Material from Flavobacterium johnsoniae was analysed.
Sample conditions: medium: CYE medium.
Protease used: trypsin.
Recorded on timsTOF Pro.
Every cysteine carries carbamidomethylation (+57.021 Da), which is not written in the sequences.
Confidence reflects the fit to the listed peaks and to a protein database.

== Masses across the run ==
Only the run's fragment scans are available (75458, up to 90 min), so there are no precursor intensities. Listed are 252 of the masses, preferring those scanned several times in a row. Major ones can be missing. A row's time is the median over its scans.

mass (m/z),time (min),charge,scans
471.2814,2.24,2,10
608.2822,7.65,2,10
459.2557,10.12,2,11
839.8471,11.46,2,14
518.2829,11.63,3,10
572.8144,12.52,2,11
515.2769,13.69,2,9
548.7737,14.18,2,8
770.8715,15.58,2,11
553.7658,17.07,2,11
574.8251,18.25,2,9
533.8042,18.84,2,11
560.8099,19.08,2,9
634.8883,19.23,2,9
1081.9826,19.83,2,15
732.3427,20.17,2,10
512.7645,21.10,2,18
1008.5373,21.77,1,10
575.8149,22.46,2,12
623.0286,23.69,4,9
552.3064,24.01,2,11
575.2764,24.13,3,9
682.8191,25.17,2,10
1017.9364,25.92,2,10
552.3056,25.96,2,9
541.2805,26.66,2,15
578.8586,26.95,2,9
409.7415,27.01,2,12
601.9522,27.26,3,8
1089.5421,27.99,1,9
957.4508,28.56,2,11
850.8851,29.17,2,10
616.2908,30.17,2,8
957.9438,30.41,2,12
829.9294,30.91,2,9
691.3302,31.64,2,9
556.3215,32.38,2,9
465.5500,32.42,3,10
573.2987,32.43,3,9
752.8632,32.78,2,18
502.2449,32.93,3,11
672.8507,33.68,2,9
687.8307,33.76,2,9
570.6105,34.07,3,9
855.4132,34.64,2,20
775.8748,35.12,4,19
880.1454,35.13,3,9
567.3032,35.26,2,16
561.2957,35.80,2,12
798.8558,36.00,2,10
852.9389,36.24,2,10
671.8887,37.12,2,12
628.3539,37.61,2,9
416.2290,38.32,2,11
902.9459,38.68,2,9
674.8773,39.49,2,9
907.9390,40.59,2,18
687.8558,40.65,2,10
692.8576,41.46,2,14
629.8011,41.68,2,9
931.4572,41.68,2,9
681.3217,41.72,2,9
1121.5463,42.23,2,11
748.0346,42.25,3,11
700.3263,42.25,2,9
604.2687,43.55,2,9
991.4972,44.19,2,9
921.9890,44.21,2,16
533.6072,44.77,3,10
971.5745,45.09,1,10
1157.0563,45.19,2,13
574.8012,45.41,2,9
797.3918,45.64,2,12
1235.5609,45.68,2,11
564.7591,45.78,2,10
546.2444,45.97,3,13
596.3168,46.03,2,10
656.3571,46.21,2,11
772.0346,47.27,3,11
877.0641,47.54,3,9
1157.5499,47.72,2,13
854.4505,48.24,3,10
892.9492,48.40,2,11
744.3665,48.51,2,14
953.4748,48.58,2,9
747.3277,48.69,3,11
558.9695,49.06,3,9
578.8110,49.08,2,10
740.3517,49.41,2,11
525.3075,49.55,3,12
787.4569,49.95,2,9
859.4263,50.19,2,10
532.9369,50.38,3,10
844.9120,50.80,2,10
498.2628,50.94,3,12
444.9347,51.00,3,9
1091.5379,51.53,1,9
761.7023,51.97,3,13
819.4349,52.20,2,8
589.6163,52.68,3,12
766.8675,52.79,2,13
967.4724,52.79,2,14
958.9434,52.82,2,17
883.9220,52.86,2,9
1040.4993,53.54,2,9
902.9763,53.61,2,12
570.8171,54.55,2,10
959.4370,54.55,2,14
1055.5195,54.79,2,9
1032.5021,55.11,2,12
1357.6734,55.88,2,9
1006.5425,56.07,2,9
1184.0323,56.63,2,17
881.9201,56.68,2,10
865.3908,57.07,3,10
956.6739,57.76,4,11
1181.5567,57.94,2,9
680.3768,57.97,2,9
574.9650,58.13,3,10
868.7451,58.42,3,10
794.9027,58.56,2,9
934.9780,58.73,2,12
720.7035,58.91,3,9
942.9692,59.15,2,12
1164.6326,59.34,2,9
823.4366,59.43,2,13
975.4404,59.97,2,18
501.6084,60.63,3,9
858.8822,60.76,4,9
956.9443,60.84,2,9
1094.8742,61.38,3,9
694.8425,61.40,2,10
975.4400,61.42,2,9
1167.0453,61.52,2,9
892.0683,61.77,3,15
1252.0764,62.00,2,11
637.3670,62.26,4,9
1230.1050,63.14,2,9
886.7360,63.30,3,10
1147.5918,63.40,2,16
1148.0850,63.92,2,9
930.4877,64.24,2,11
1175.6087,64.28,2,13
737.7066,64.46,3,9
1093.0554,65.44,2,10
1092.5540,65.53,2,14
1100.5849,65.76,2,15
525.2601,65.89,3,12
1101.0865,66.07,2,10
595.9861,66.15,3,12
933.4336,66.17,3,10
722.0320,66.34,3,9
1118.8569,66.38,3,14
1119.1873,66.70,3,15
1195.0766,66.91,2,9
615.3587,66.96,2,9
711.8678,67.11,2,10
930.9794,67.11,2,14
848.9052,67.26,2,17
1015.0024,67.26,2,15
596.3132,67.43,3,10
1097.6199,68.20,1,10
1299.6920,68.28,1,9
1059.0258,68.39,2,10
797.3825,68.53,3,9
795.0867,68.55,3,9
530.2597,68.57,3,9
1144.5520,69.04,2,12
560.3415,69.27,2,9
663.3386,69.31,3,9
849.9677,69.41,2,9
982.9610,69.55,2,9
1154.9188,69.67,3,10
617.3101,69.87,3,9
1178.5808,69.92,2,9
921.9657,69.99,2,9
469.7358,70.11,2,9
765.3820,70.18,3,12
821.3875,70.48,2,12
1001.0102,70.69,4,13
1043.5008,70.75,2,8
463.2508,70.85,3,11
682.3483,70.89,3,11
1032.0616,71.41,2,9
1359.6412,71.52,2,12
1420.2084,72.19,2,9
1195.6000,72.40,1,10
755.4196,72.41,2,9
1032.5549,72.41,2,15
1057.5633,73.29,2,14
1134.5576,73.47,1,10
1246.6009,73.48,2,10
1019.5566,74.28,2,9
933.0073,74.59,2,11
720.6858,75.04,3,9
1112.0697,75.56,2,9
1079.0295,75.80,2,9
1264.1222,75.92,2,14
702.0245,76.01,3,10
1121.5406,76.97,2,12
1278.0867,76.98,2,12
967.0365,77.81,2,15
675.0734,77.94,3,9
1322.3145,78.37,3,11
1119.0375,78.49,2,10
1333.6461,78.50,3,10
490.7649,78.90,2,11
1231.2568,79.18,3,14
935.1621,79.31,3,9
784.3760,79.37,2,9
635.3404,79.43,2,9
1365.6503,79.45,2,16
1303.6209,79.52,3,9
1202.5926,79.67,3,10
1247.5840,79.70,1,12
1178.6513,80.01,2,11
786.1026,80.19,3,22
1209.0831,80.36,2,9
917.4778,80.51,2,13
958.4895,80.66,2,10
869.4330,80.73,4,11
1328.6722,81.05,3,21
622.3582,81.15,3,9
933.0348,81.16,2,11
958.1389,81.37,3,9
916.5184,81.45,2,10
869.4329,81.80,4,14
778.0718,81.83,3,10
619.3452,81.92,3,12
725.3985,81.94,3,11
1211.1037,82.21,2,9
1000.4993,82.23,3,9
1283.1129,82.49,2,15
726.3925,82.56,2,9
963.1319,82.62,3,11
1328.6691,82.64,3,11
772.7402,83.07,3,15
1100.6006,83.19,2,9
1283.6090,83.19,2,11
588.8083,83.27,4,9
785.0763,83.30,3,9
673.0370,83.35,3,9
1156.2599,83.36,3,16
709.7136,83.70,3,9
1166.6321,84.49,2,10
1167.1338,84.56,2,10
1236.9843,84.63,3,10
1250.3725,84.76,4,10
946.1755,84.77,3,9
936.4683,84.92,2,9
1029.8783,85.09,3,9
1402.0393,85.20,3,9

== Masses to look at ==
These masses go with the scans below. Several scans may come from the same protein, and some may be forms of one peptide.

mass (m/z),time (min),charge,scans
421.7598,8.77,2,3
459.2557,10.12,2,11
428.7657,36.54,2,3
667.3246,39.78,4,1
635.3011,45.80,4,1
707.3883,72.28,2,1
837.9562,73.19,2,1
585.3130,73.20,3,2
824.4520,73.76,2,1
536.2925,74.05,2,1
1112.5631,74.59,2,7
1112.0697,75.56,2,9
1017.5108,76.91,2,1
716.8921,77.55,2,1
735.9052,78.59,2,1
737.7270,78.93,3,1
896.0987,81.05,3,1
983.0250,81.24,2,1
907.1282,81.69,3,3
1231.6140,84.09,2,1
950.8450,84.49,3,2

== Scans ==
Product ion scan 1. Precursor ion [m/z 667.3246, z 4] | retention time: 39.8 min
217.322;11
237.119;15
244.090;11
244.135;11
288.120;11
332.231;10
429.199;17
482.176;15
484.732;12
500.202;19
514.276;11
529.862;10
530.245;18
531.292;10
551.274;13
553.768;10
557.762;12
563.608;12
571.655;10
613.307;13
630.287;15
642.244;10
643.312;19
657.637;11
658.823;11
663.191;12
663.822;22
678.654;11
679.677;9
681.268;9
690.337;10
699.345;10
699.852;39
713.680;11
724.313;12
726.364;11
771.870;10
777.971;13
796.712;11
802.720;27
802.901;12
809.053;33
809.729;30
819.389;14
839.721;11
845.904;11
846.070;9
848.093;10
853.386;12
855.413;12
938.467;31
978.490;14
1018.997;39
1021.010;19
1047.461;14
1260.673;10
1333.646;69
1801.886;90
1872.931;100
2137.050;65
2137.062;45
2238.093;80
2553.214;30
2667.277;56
Peptide candidates:
1. IEGETTYAIQYHPEVYHSTDGKK (prob. 90%)
Source protein: GMP synthase [glutamine-hydrolyzing] (guaA, A5FHB4)
Explained peaks: 288.120 [int(GET)], 332.231 [y3], 429.199 [b4], 530.245 [b5], 563.608 [y14^3], 690.337 [y12-H2O^2], 699.345 [y12^2], 771.870 [y13-H2O^2], 978.490 [b9], 1333.646 [p^2], 1801.886 [y15], 1872.931 [y16], 2137.050 [y18], 2238.093 [y19], 2553.214 [y22]

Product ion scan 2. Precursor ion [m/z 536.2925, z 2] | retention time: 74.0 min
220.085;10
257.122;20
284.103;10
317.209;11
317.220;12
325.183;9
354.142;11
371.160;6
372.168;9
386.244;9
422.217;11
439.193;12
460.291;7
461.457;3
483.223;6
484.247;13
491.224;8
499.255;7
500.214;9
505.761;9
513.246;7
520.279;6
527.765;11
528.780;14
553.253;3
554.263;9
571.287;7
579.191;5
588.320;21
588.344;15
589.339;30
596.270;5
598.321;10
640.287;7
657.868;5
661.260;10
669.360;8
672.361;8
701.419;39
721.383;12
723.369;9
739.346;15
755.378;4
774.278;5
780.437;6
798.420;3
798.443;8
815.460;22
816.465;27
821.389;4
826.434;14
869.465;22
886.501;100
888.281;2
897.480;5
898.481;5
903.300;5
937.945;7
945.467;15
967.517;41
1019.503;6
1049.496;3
Peptide candidates:
1. NAANLEAAVAK (prob. 99%)
Source protein: RagB/SusD domain protein (Fjoh_0404, A5FMX2)
Explained peaks: 257.122 [b3], 317.220 [y3], 354.142 [b4-NH3], 371.160 [b4], 484.247 [b5], 588.344 [y6], 596.270 [b6-NH3], 701.419 [y7], 755.378 [b8], 798.443 [y8-NH3], 815.460 [y8], 869.465 [y9-NH3], 886.501 [y9]

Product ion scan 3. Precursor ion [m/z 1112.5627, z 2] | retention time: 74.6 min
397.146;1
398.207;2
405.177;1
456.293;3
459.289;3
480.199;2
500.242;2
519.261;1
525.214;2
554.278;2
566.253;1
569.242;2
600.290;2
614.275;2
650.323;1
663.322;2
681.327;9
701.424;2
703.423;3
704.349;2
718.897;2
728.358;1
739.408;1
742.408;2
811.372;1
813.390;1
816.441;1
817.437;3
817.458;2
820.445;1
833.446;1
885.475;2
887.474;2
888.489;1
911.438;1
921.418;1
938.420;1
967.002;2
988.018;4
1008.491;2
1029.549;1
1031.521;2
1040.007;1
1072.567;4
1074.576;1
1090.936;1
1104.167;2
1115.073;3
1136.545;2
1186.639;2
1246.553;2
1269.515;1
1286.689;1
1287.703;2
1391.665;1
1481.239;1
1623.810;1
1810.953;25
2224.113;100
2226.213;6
Peptide candidates:
1. YSYPGIEQTLNAAN(+0.98)LEAAVAK (prob. 90%)
Source protein: RagB/SusD domain protein (Fjoh_0404, A5FMX2)
Explained peaks: 405.177 [int(SYPG)], 459.289 [y5], 663.322 [b6-H2O], 681.327 [b6], 701.424 [y7], 816.441 [y8], 820.445 [y16-NH3^2], 887.474 [y9], 938.420 [b8], 1072.567 [y11], 1286.689 [y13], 1391.665 [b13-NH3], 1810.953 [y18], 2224.113 [p]

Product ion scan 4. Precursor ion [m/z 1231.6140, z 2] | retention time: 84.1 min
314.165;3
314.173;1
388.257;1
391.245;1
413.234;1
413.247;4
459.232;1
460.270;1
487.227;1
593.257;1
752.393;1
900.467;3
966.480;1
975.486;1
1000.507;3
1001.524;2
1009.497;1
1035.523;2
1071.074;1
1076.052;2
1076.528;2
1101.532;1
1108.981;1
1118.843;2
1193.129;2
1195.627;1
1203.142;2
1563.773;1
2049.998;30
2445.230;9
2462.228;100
Peptide candidates:
1. IAEVPQNFTPNAFVDEMVAELK (prob. 80%)
2. IAEVPQNFTPNAFVEEMVGELK (prob. 5%)
Different peptides fit this precursor.
Source protein: GMP synthase [glutamine-hydrolyzing] (guaA, A5FHB4), if the peptide is right
Explained peaks for the leading candidate: 314.173 [b3], 413.234 [b4], 460.270 [y4], 487.227 [int(PQNF)], 752.393 [b7], 1000.507 [b9], 1563.773 [y14], 2049.998 [y18], 2462.228 [p]

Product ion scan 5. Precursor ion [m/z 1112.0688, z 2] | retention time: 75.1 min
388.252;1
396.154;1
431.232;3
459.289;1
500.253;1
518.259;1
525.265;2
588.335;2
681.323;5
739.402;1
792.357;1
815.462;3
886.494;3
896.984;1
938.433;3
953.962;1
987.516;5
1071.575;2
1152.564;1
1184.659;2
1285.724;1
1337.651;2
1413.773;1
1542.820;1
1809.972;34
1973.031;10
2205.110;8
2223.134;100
Relative to scan 3, this peptide measures about 0.99 Da lighter. Shared peaks include scan 3's b6, b8 and y5. Shifted by that mass: scan 3's y8 to 815.462, y9 to 886.494, y11 to 1071.575, y13 to 1285.724, y18 to 1809.972.
Peptide candidates:
1. YSYPGIEQTLNAANLEAAVAK (prob. 99%)
Source protein: RagB/SusD domain protein (Fjoh_0404, A5FMX2)
Explained peaks: 388.252 [y4], 396.154 [b3-H2O], 431.232 [int(YPGI)], 459.289 [y5], 525.265 [int(PGIEQ)], 588.335 [y6], 681.323 [b6], 792.357 [b7-H2O], 815.462 [y8], 886.494 [y9], 896.984 [y18-NH3^2], 938.433 [b8], 1071.575 [y11], 1152.564 [b10], 1184.659 [y12], 1285.724 [y13], 1337.651 [b12], 1413.773 [y14], 1542.820 [y15], 1809.972 [y18], 1973.031 [y19], 2223.134 [p]

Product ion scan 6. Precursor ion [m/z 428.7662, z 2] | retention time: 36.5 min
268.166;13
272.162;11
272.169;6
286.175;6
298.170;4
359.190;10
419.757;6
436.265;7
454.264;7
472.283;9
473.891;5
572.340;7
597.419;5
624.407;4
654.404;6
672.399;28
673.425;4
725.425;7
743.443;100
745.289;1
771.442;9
Peptide candidates: unknown

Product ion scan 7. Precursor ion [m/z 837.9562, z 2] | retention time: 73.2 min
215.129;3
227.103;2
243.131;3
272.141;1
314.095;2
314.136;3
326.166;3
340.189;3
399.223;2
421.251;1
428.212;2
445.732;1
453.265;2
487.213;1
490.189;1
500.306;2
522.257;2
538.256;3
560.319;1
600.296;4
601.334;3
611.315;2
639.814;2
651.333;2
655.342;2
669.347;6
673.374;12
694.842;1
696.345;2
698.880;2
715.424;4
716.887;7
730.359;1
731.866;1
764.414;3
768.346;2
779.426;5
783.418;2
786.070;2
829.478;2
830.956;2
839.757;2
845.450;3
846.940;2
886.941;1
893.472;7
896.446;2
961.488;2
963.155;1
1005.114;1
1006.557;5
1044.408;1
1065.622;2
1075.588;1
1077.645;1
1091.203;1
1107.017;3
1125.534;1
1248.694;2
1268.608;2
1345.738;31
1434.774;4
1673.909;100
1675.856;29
Peptide candidates:
1. EISPEIINGVDYVVK (prob. 99%)
Source protein: L-threonylcarbamoyladenylate synthase (SAMN05444388_105257, A0A1M5P792)
Explained peaks: 243.131 [b2], 314.136 [int(SPE)], 340.189 [int(PEI)], 538.256 [b5-H2O], 560.319 [y10^2], 651.333 [b6-H2O], 669.347 [b6], 673.374 [y12^2], 716.887 [y13^2], 764.414 [b7-H2O], 779.426 [y7], 893.472 [y8], 1006.557 [y9], 1248.694 [y11], 1345.738 [y12]

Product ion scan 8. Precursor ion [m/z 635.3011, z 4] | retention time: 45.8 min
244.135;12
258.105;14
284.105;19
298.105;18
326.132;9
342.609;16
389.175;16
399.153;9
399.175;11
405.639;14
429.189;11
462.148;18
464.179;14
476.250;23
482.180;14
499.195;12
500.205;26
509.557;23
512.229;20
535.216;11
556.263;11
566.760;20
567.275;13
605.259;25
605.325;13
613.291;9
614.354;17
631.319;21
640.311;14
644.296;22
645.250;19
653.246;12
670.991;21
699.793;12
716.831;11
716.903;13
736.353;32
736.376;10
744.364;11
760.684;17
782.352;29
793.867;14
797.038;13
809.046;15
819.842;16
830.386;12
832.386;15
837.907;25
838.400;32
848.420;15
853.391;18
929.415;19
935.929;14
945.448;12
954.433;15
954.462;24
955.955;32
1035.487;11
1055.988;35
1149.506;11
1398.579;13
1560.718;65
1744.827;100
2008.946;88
Peptide candidates:
1. IEGETTYAIQYHPEVYHSTDGK (prob. 90%)
Source protein: GMP synthase [glutamine-hydrolyzing] (guaA, A5FHB4)
Explained peaks: 429.189 [int(QYH)], 476.250 [int(YAIQ)], 512.229 [b5-H2O], 566.760 [y10^2], 613.291 [b6-H2O], 644.296 [y6], 716.831 [y12^2], 809.046 [y21^3], 945.448 [y16-H2O^2], 954.462 [y16^2], 1035.487 [y9], 1560.718 [y13], 1744.827 [y15], 2008.946 [y17]

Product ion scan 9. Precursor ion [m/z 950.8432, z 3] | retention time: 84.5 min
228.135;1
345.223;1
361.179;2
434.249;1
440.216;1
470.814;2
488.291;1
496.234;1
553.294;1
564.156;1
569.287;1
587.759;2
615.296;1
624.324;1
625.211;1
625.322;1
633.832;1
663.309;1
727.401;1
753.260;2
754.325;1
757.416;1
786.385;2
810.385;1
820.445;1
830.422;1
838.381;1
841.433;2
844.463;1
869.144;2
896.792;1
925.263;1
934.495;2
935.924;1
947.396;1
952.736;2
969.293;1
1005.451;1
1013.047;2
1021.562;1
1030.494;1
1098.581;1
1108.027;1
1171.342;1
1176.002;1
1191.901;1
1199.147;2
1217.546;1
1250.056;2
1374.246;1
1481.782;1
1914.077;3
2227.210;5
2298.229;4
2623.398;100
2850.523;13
Peptide candidates:
1. NIPEVAWQILDLSEKPTTLILDDAR (prob. 60%)
Source protein: L-threonylcarbamoyladenylate synthase (SAMN05444388_105257, A0A1M5P792), if the peptide is right
Explained peaks: 228.135 [b2], 361.179 [y3], 553.294 [b5], 624.324 [b6], 1199.147 [y21^2], 2227.210 [y19], 2298.229 [y20], 2623.398 [y23], 2850.523 [p]

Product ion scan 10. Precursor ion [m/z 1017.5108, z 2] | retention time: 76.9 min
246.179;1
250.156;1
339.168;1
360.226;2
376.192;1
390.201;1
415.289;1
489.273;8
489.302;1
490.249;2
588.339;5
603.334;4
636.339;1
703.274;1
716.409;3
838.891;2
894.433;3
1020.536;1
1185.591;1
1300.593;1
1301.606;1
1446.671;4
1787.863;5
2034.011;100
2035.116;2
Peptide candidates:
1. VFIEVFDDESHLLEDVK (prob. 50%)
2. VFIEVFDDESHLIEDVK (prob. 50%)
These differ only by I and L, which have the same mass.
Source protein: GMP synthase [glutamine-hydrolyzing] (guaA, A5FHB4)
Explained peaks for the leading candidate: 246.179 [y2], 360.226 [b3], 390.201 [int(FIE)], 489.273 [b4], 490.249 [y4], 588.339 [b5], 603.334 [y5], 716.409 [y6], 894.433 [y15^2], 1300.593 [b11-H2O], 1301.606 [b11-H2O iso1], 1446.671 [y12], 1787.863 [y15], 2034.011 [p]

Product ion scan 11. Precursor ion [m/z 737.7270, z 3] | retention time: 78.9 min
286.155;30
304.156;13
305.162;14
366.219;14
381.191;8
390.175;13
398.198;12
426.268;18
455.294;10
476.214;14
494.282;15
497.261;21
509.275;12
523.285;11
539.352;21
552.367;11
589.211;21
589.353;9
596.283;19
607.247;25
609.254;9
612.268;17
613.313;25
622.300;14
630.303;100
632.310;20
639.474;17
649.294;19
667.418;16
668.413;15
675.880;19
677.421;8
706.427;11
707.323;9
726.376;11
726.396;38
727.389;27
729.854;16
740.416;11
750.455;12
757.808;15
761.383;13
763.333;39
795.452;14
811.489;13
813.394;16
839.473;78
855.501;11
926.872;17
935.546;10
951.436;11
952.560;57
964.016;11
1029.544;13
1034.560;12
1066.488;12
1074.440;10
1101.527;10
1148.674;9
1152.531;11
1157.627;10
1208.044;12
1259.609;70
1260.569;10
Peptide candidates:
1. VWQAGAILLPVNSVGVMGDER (prob. 99%)
Source protein: GMP synthase [glutamine-hydrolyzing] (guaA, A5FHB4)
Explained peaks: 286.155 [b2], 304.156 [y2], 476.214 [y4], 596.283 [b6-NH3], 607.247 [y5], 613.313 [b6], 630.303 [y12^2], 726.396 [b7], 763.333 [y7], 839.473 [b8], 935.546 [b9-NH3], 952.560 [b9], 1148.674 [b11], 1259.609 [y12]

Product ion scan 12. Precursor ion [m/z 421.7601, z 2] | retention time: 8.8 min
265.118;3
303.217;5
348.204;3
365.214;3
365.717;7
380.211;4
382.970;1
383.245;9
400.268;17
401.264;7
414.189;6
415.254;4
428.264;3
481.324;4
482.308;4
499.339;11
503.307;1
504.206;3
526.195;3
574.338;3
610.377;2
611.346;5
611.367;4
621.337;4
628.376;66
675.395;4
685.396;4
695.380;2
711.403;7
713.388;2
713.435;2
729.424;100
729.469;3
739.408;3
Peptide candidates:
1. ITEVPKR (prob. 99%)
Source protein: RagB/SusD domain protein (Fjoh_0404, A5FMX2)
Explained peaks: 303.217 [y2], 365.214 [y6^2], 383.245 [y3-NH3], 400.268 [y3], 481.324 [y4-H2O], 482.308 [y4-NH3], 499.339 [y4], 610.377 [y5-H2O], 611.346 [y5-NH3], 628.376 [y5], 711.403 [y6-H2O], 729.424 [y6]

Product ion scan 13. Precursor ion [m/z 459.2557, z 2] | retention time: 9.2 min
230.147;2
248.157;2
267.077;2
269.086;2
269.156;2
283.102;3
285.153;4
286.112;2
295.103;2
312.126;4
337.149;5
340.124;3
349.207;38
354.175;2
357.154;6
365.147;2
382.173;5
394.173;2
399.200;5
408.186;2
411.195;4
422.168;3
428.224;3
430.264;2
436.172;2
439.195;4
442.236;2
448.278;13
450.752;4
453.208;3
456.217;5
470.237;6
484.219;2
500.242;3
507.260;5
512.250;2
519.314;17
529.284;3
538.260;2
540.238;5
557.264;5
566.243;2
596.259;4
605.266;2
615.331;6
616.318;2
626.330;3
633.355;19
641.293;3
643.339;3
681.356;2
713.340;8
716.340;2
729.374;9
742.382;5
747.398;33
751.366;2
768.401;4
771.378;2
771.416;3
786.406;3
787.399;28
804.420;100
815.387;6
Peptide candidates:
1. LGNNAVTTK (prob. 99%)
Source protein: RagB/SusD domain protein (Fjoh_0404, A5FMX2)
Explained peaks: 230.147 [y2-H2O], 248.157 [y2], 285.153 [b3], 286.112 [int(GNN)], 349.207 [y3], 357.154 [int(GNNA)], 382.173 [b4-NH3], 399.200 [b4], 430.264 [y4-H2O], 448.278 [y4], 453.208 [b5-NH3], 470.237 [b5], 519.314 [y5], 616.318 [y6-NH3], 633.355 [y6], 747.398 [y7], 786.406 [y8-H2O], 787.399 [y8-NH3], 804.420 [y8]

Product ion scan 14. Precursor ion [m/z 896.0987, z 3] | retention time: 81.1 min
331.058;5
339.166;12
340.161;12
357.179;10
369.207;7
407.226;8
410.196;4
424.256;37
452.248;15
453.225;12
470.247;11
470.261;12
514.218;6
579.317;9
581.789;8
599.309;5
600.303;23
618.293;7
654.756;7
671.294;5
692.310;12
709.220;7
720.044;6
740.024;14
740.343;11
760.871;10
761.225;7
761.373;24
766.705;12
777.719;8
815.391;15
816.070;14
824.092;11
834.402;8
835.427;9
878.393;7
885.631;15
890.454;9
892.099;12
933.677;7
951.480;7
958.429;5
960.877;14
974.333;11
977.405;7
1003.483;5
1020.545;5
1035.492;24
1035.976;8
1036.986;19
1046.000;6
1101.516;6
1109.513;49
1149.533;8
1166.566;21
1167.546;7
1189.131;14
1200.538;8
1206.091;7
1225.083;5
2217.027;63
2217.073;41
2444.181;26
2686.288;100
Peptide candidates:
1. ELNIFCEIFPYNHIPSDLSSYK (prob. 90%)
Source protein: GMP synthase [glutamine-hydrolyzing] (guaA, A5FHB4)
Explained peaks: 339.166 [b3-H2O], 357.179 [b3], 452.248 [b4-H2O], 470.261 [b4], 579.317 [y5-H2O], 599.309 [b5-H2O], 600.303 [b5-NH3], 760.871 [y13^2], 815.391 [y20^3], 834.402 [y14^2], 1035.492 [y17^2], 1036.986 [b17-NH3^2], 1149.533 [b9-NH3], 1166.566 [b9], 2217.027 [y18], 2444.181 [y20], 2686.288 [p]

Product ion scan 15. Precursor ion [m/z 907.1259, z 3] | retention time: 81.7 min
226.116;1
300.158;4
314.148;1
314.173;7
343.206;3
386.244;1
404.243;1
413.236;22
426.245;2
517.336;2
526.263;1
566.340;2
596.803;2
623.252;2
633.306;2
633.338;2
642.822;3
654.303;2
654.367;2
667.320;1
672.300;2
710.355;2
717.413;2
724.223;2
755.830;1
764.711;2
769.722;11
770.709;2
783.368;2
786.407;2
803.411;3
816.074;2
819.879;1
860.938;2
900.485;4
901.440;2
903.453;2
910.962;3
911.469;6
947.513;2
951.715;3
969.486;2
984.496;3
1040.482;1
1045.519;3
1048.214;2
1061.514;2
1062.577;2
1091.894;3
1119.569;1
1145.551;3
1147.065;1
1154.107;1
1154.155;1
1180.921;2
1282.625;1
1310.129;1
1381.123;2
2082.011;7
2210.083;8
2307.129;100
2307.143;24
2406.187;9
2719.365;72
Peptide candidates:
1. IAEVPQNFTPNAFVDEMVAELKEK (prob. 90%)
Source protein: GMP synthase [glutamine-hydrolyzing] (guaA, A5FHB4)
Explained peaks: 226.116 [int(PQ)], 314.173 [b3], 386.244 [y3-H2O], 404.243 [y3], 413.236 [b4], 517.336 [y4], 710.355 [y12-H2O^2], 717.413 [y6], 901.440 [p-NH3^3], 910.962 [y16^2], 911.469 [y16^2 iso1], 947.513 [y8], 984.496 [y17^2], 1145.551 [y20-NH3^2], 1282.625 [b12], 2082.011 [y18], 2210.083 [y19], 2307.129 [y20], 2406.187 [y21], 2719.365 [p]

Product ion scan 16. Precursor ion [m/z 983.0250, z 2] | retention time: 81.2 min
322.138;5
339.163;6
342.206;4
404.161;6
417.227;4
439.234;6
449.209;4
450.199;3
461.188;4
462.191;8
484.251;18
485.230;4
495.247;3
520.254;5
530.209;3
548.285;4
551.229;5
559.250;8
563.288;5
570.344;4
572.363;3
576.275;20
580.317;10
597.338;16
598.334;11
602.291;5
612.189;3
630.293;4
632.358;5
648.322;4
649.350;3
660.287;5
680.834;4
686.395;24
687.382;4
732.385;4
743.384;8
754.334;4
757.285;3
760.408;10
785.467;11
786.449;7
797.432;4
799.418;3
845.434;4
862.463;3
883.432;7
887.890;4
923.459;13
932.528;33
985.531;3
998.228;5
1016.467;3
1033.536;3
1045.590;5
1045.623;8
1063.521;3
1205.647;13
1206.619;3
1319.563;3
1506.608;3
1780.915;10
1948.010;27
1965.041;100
Peptide candidates:
1. AIGQNLYCIFVNNGLLR (prob. 99%)
Source protein: GMP synthase [glutamine-hydrolyzing] (guaA, A5FHB4)
Explained peaks: 484.251 [b5], 551.229 [int(NLYC)], 572.363 [y5], 580.317 [b6-NH3], 597.338 [b6], 686.395 [y6], 743.384 [b7-NH3], 760.408 [b7], 785.467 [y7], 862.463 [y14^2], 932.528 [y8], 1016.467 [b9-NH3], 1045.623 [y9], 1205.647 [y10], 1780.915 [y15], 1965.041 [p]

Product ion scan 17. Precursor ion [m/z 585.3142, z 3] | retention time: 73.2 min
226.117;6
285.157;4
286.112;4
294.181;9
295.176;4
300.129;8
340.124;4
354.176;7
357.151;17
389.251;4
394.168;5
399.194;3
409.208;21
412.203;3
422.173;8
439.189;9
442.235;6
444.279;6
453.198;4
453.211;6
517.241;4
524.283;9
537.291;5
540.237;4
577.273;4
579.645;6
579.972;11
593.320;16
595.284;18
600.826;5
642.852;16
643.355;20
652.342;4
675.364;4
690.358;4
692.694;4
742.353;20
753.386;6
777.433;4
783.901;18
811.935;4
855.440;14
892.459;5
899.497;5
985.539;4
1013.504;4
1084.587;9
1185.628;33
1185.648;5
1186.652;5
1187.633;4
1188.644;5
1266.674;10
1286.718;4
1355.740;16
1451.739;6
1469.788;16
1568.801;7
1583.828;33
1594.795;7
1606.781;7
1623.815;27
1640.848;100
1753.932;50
Against scan 13, this peptide measures about 836.42 Da heavier. The peaks in common include that scan's b3 and b4. Moved by the same mass: that scan's y2 to 1084.587 (y8 here), y3 to 1185.628 (y9 here), y5 to 1355.740 (y11 here), y6 to 1469.788 (y12 here), y7 to 1583.828 (y13 here).
Peptide candidates:
1. LGNNAVTTKLFWDKF (prob. 99%)
Source protein: RagB/SusD domain protein (Fjoh_0404, A5FMX2)
Explained peaks: 285.157 [b3], 286.112 [int(GNN)], 294.181 [y2], 300.129 [int(NNA)], 357.151 [int(GNNA)], 399.194 [b4], 409.208 [y3], 444.279 [int(TTKL)], 453.211 [b5-NH3], 577.273 [y4-H2O], 579.645 [p-NH3^3], 593.320 [y9^2], 595.284 [y4], 642.852 [y10^2], 643.355 [y10^2 iso1], 652.342 [b7-H2O], 742.353 [y5], 753.386 [b8-H2O], 783.901 [y13-NH3^2], 811.935 [y14-H2O^2], 855.440 [y6], 899.497 [b9], 1084.587 [y8], 1185.628 [y9], 1266.674 [y10-H2O], 1355.740 [y11], 1469.788 [y12], 1583.828 [y13], 1623.815 [y14-NH3], 1640.848 [y14], 1753.932 [p]

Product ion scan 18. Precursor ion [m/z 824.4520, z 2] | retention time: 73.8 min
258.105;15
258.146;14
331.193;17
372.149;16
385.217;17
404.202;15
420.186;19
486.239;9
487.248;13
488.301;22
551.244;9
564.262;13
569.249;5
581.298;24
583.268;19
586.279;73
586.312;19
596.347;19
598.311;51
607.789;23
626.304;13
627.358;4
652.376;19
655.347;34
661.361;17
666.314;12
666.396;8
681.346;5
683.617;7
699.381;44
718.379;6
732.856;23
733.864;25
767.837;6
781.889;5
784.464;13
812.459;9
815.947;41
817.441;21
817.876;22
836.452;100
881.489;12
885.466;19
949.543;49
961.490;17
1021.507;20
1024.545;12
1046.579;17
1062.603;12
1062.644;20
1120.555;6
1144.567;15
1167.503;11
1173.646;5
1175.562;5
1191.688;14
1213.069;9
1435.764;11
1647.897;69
Peptide candidates:
1. TINQEIINAYEVIK (prob. 70%)
Source protein: L-threonylcarbamoyladenylate synthase (SAMN05444388_105257, A0A1M5P792), if the peptide is right
Explained peaks: 372.149 [int(NQE)], 488.301 [y4], 569.249 [b5-NH3], 586.279 [b5], 681.346 [b6-H2O], 699.381 [b6], 812.459 [b7], 815.947 [p-NH3^2], 836.452 [y7], 949.543 [y8], 1062.603 [y9], 1173.646 [y10-H2O], 1647.897 [p]

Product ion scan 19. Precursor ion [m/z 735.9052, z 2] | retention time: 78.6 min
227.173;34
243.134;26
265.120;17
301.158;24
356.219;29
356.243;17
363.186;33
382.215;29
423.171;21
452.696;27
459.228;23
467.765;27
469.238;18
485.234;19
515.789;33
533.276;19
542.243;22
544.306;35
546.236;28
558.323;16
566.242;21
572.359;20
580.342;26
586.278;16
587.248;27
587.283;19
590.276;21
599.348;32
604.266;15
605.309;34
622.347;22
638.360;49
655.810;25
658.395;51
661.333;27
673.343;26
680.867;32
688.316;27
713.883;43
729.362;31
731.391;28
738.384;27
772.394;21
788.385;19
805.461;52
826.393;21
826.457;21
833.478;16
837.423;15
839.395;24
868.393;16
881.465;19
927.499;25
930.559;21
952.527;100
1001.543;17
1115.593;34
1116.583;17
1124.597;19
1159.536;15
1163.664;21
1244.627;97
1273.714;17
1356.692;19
Peptide candidates:
1. ILEYFFSPVSIR (prob. 90%)
Source protein: Protein involved in gliding motility RemC (SAMN05444388_103199, A0A1M5KSX6)
Explained peaks: 227.173 [b2], 356.219 [b3], 467.765 [y8-H2O^2], 587.248 [int(EYFF)], 658.395 [y6], 805.461 [y7], 952.527 [y8], 1115.593 [y9], 1244.627 [y10]

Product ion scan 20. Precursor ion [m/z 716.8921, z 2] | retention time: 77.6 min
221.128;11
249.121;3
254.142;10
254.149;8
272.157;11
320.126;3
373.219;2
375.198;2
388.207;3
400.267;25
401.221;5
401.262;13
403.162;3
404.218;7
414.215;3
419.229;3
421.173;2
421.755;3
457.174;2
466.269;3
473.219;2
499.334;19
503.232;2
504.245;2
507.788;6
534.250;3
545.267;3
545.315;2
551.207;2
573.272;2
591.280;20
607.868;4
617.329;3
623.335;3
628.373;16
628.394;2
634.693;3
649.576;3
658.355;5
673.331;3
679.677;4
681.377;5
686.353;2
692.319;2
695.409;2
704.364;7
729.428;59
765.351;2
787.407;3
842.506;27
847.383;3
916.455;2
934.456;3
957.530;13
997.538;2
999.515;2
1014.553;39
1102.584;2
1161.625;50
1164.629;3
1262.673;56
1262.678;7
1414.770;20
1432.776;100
Against scan 12, this peptide measures about 590.26 Da heavier. Recurring here: that scan's y3, y4, y5 and y6.
Peptide candidates:
1. AVTFGDITEVPKR (prob. 99%)
Source protein: RagB/SusD domain protein (Fjoh_0404, A5FMX2)
Explained peaks: 254.149 [b3-H2O], 272.157 [b3], 320.126 [int(FGD)], 400.267 [y3], 401.221 [b4-H2O], 419.229 [b4], 421.173 [int(TFGD)], 421.755 [y7^2], 499.334 [y4], 507.788 [y9^2], 573.272 [b6-H2O], 591.280 [b6], 623.335 [y11-NH3^2], 628.373 [y5], 681.377 [y12^2], 686.353 [b7-H2O], 704.364 [b7], 729.428 [y6], 787.407 [b8-H2O], 842.506 [y7], 916.455 [b9-H2O], 934.456 [b9], 957.530 [y8], 997.538 [y9-NH3], 1014.553 [y9], 1161.625 [y10], 1262.673 [y11], 1432.776 [p]

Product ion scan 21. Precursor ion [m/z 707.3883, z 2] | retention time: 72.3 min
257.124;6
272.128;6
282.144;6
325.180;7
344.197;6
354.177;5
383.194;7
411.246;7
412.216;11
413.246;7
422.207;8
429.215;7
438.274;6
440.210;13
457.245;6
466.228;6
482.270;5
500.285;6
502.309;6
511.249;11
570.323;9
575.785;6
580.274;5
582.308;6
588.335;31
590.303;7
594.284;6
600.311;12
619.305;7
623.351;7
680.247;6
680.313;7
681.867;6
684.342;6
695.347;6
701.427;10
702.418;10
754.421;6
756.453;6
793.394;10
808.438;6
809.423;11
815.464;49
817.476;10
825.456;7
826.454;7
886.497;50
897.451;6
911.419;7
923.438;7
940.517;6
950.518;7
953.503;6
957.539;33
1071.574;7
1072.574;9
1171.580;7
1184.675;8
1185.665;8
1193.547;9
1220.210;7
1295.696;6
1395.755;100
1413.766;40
Against scan 2, the neutral mass is about 342.19 Da heavier. Recurring here: that scan's y6, y7, y8 and y9. Shifted by that mass: scan 2's b5 to 826.454 (b8 here).
Peptide candidates:
1. QTLNAANLEAAVAK (prob. 99%)
Source protein: RagB/SusD domain protein (Fjoh_0404, A5FMX2)
Explained peaks: 257.124 [int(NAA)], 272.128 [int(EAA)], 440.210 [b4-NH3], 457.245 [b4], 511.249 [b5-NH3], 570.323 [y6-H2O], 588.335 [y6], 695.347 [b7-H2O], 701.427 [y7], 808.438 [b8-H2O], 809.423 [b8-NH3], 815.464 [y8], 826.454 [b8], 886.497 [y9], 940.517 [y10-NH3], 957.539 [y10], 1071.574 [y11], 1072.574 [y11 iso1], 1184.675 [y12], 1413.766 [p]

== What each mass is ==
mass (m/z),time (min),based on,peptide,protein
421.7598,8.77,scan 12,ITEVPKR,RagB/SusD domain protein (A5FMX2)
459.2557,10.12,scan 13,LGNNAVTTK,RagB/SusD domain protein (A5FMX2)
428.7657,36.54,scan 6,unknown,-
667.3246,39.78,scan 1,IEGETTYAIQYHPEVYHSTDGKK,guaA
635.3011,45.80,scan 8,IEGETTYAIQYHPEVYHSTDGK,guaA
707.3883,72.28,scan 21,QTLNAANLEAAVAK,RagB/SusD domain protein (A5FMX2)
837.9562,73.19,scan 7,EISPEIINGVDYVVK,L-threonylcarbamoyladenylate synthase (A0A1M5P792)
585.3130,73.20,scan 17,LGNNAVTTKLFWDKF,RagB/SusD domain protein (A5FMX2)
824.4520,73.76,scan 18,TINQEIINAYEVIK (uncertain),"L-threonylcarbamoyladenylate synthase (A0A1M5P792), if the peptide is right"
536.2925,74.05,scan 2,NAANLEAAVAK,RagB/SusD domain protein (A5FMX2)
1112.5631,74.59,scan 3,YSYPGIEQTLNAAN(+0.98)LEAAVAK,RagB/SusD domain protein (A5FMX2)
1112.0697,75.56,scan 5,YSYPGIEQTLNAANLEAAVAK,RagB/SusD domain protein (A5FMX2)
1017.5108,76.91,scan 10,VFIEVFDDESHLLEDVK (I or L uncertain),guaA
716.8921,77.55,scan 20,AVTFGDITEVPKR,RagB/SusD domain protein (A5FMX2)
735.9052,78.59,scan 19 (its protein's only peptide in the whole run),ILEYFFSPVSIR,Protein involved in gliding motility RemC (A0A1M5KSX6) (rests on one peptide)
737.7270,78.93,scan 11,VWQAGAILLPVNSVGVMGDER,guaA
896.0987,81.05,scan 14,ELNIFCEIFPYNHIPSDLSSYK,guaA
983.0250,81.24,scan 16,AIGQNLYCIFVNNGLLR,guaA
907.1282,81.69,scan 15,IAEVPQNFTPNAFVDEMVAELKEK,guaA
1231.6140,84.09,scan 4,IAEVPQNFTPNAFVDEMVAELK (uncertain),"guaA, if the peptide is right"
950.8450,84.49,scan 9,NIPEVAWQILDLSEKPTTLILDDAR (uncertain),"L-threonylcarbamoyladenylate synthase (A0A1M5P792), if the peptide is right"

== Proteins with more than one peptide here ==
- Scans 1, 8, 10, 11, 14, 15 and 16: 7 peptides of GMP synthase [glutamine-hydrolyzing] (guaA, A5FHB4). These scans cover residues 24-45, 156-178, 187-210, 236-252, 299-315 and 428-448 of its 509 residues. Scan 4 may belong here too.
- Scans 2, 3, 5, 12, 13, 17, 20 and 21: 7 peptides of RagB/SusD domain protein (Fjoh_0404, A5FMX2). These scans cover residues 440-488 of its 488 residues.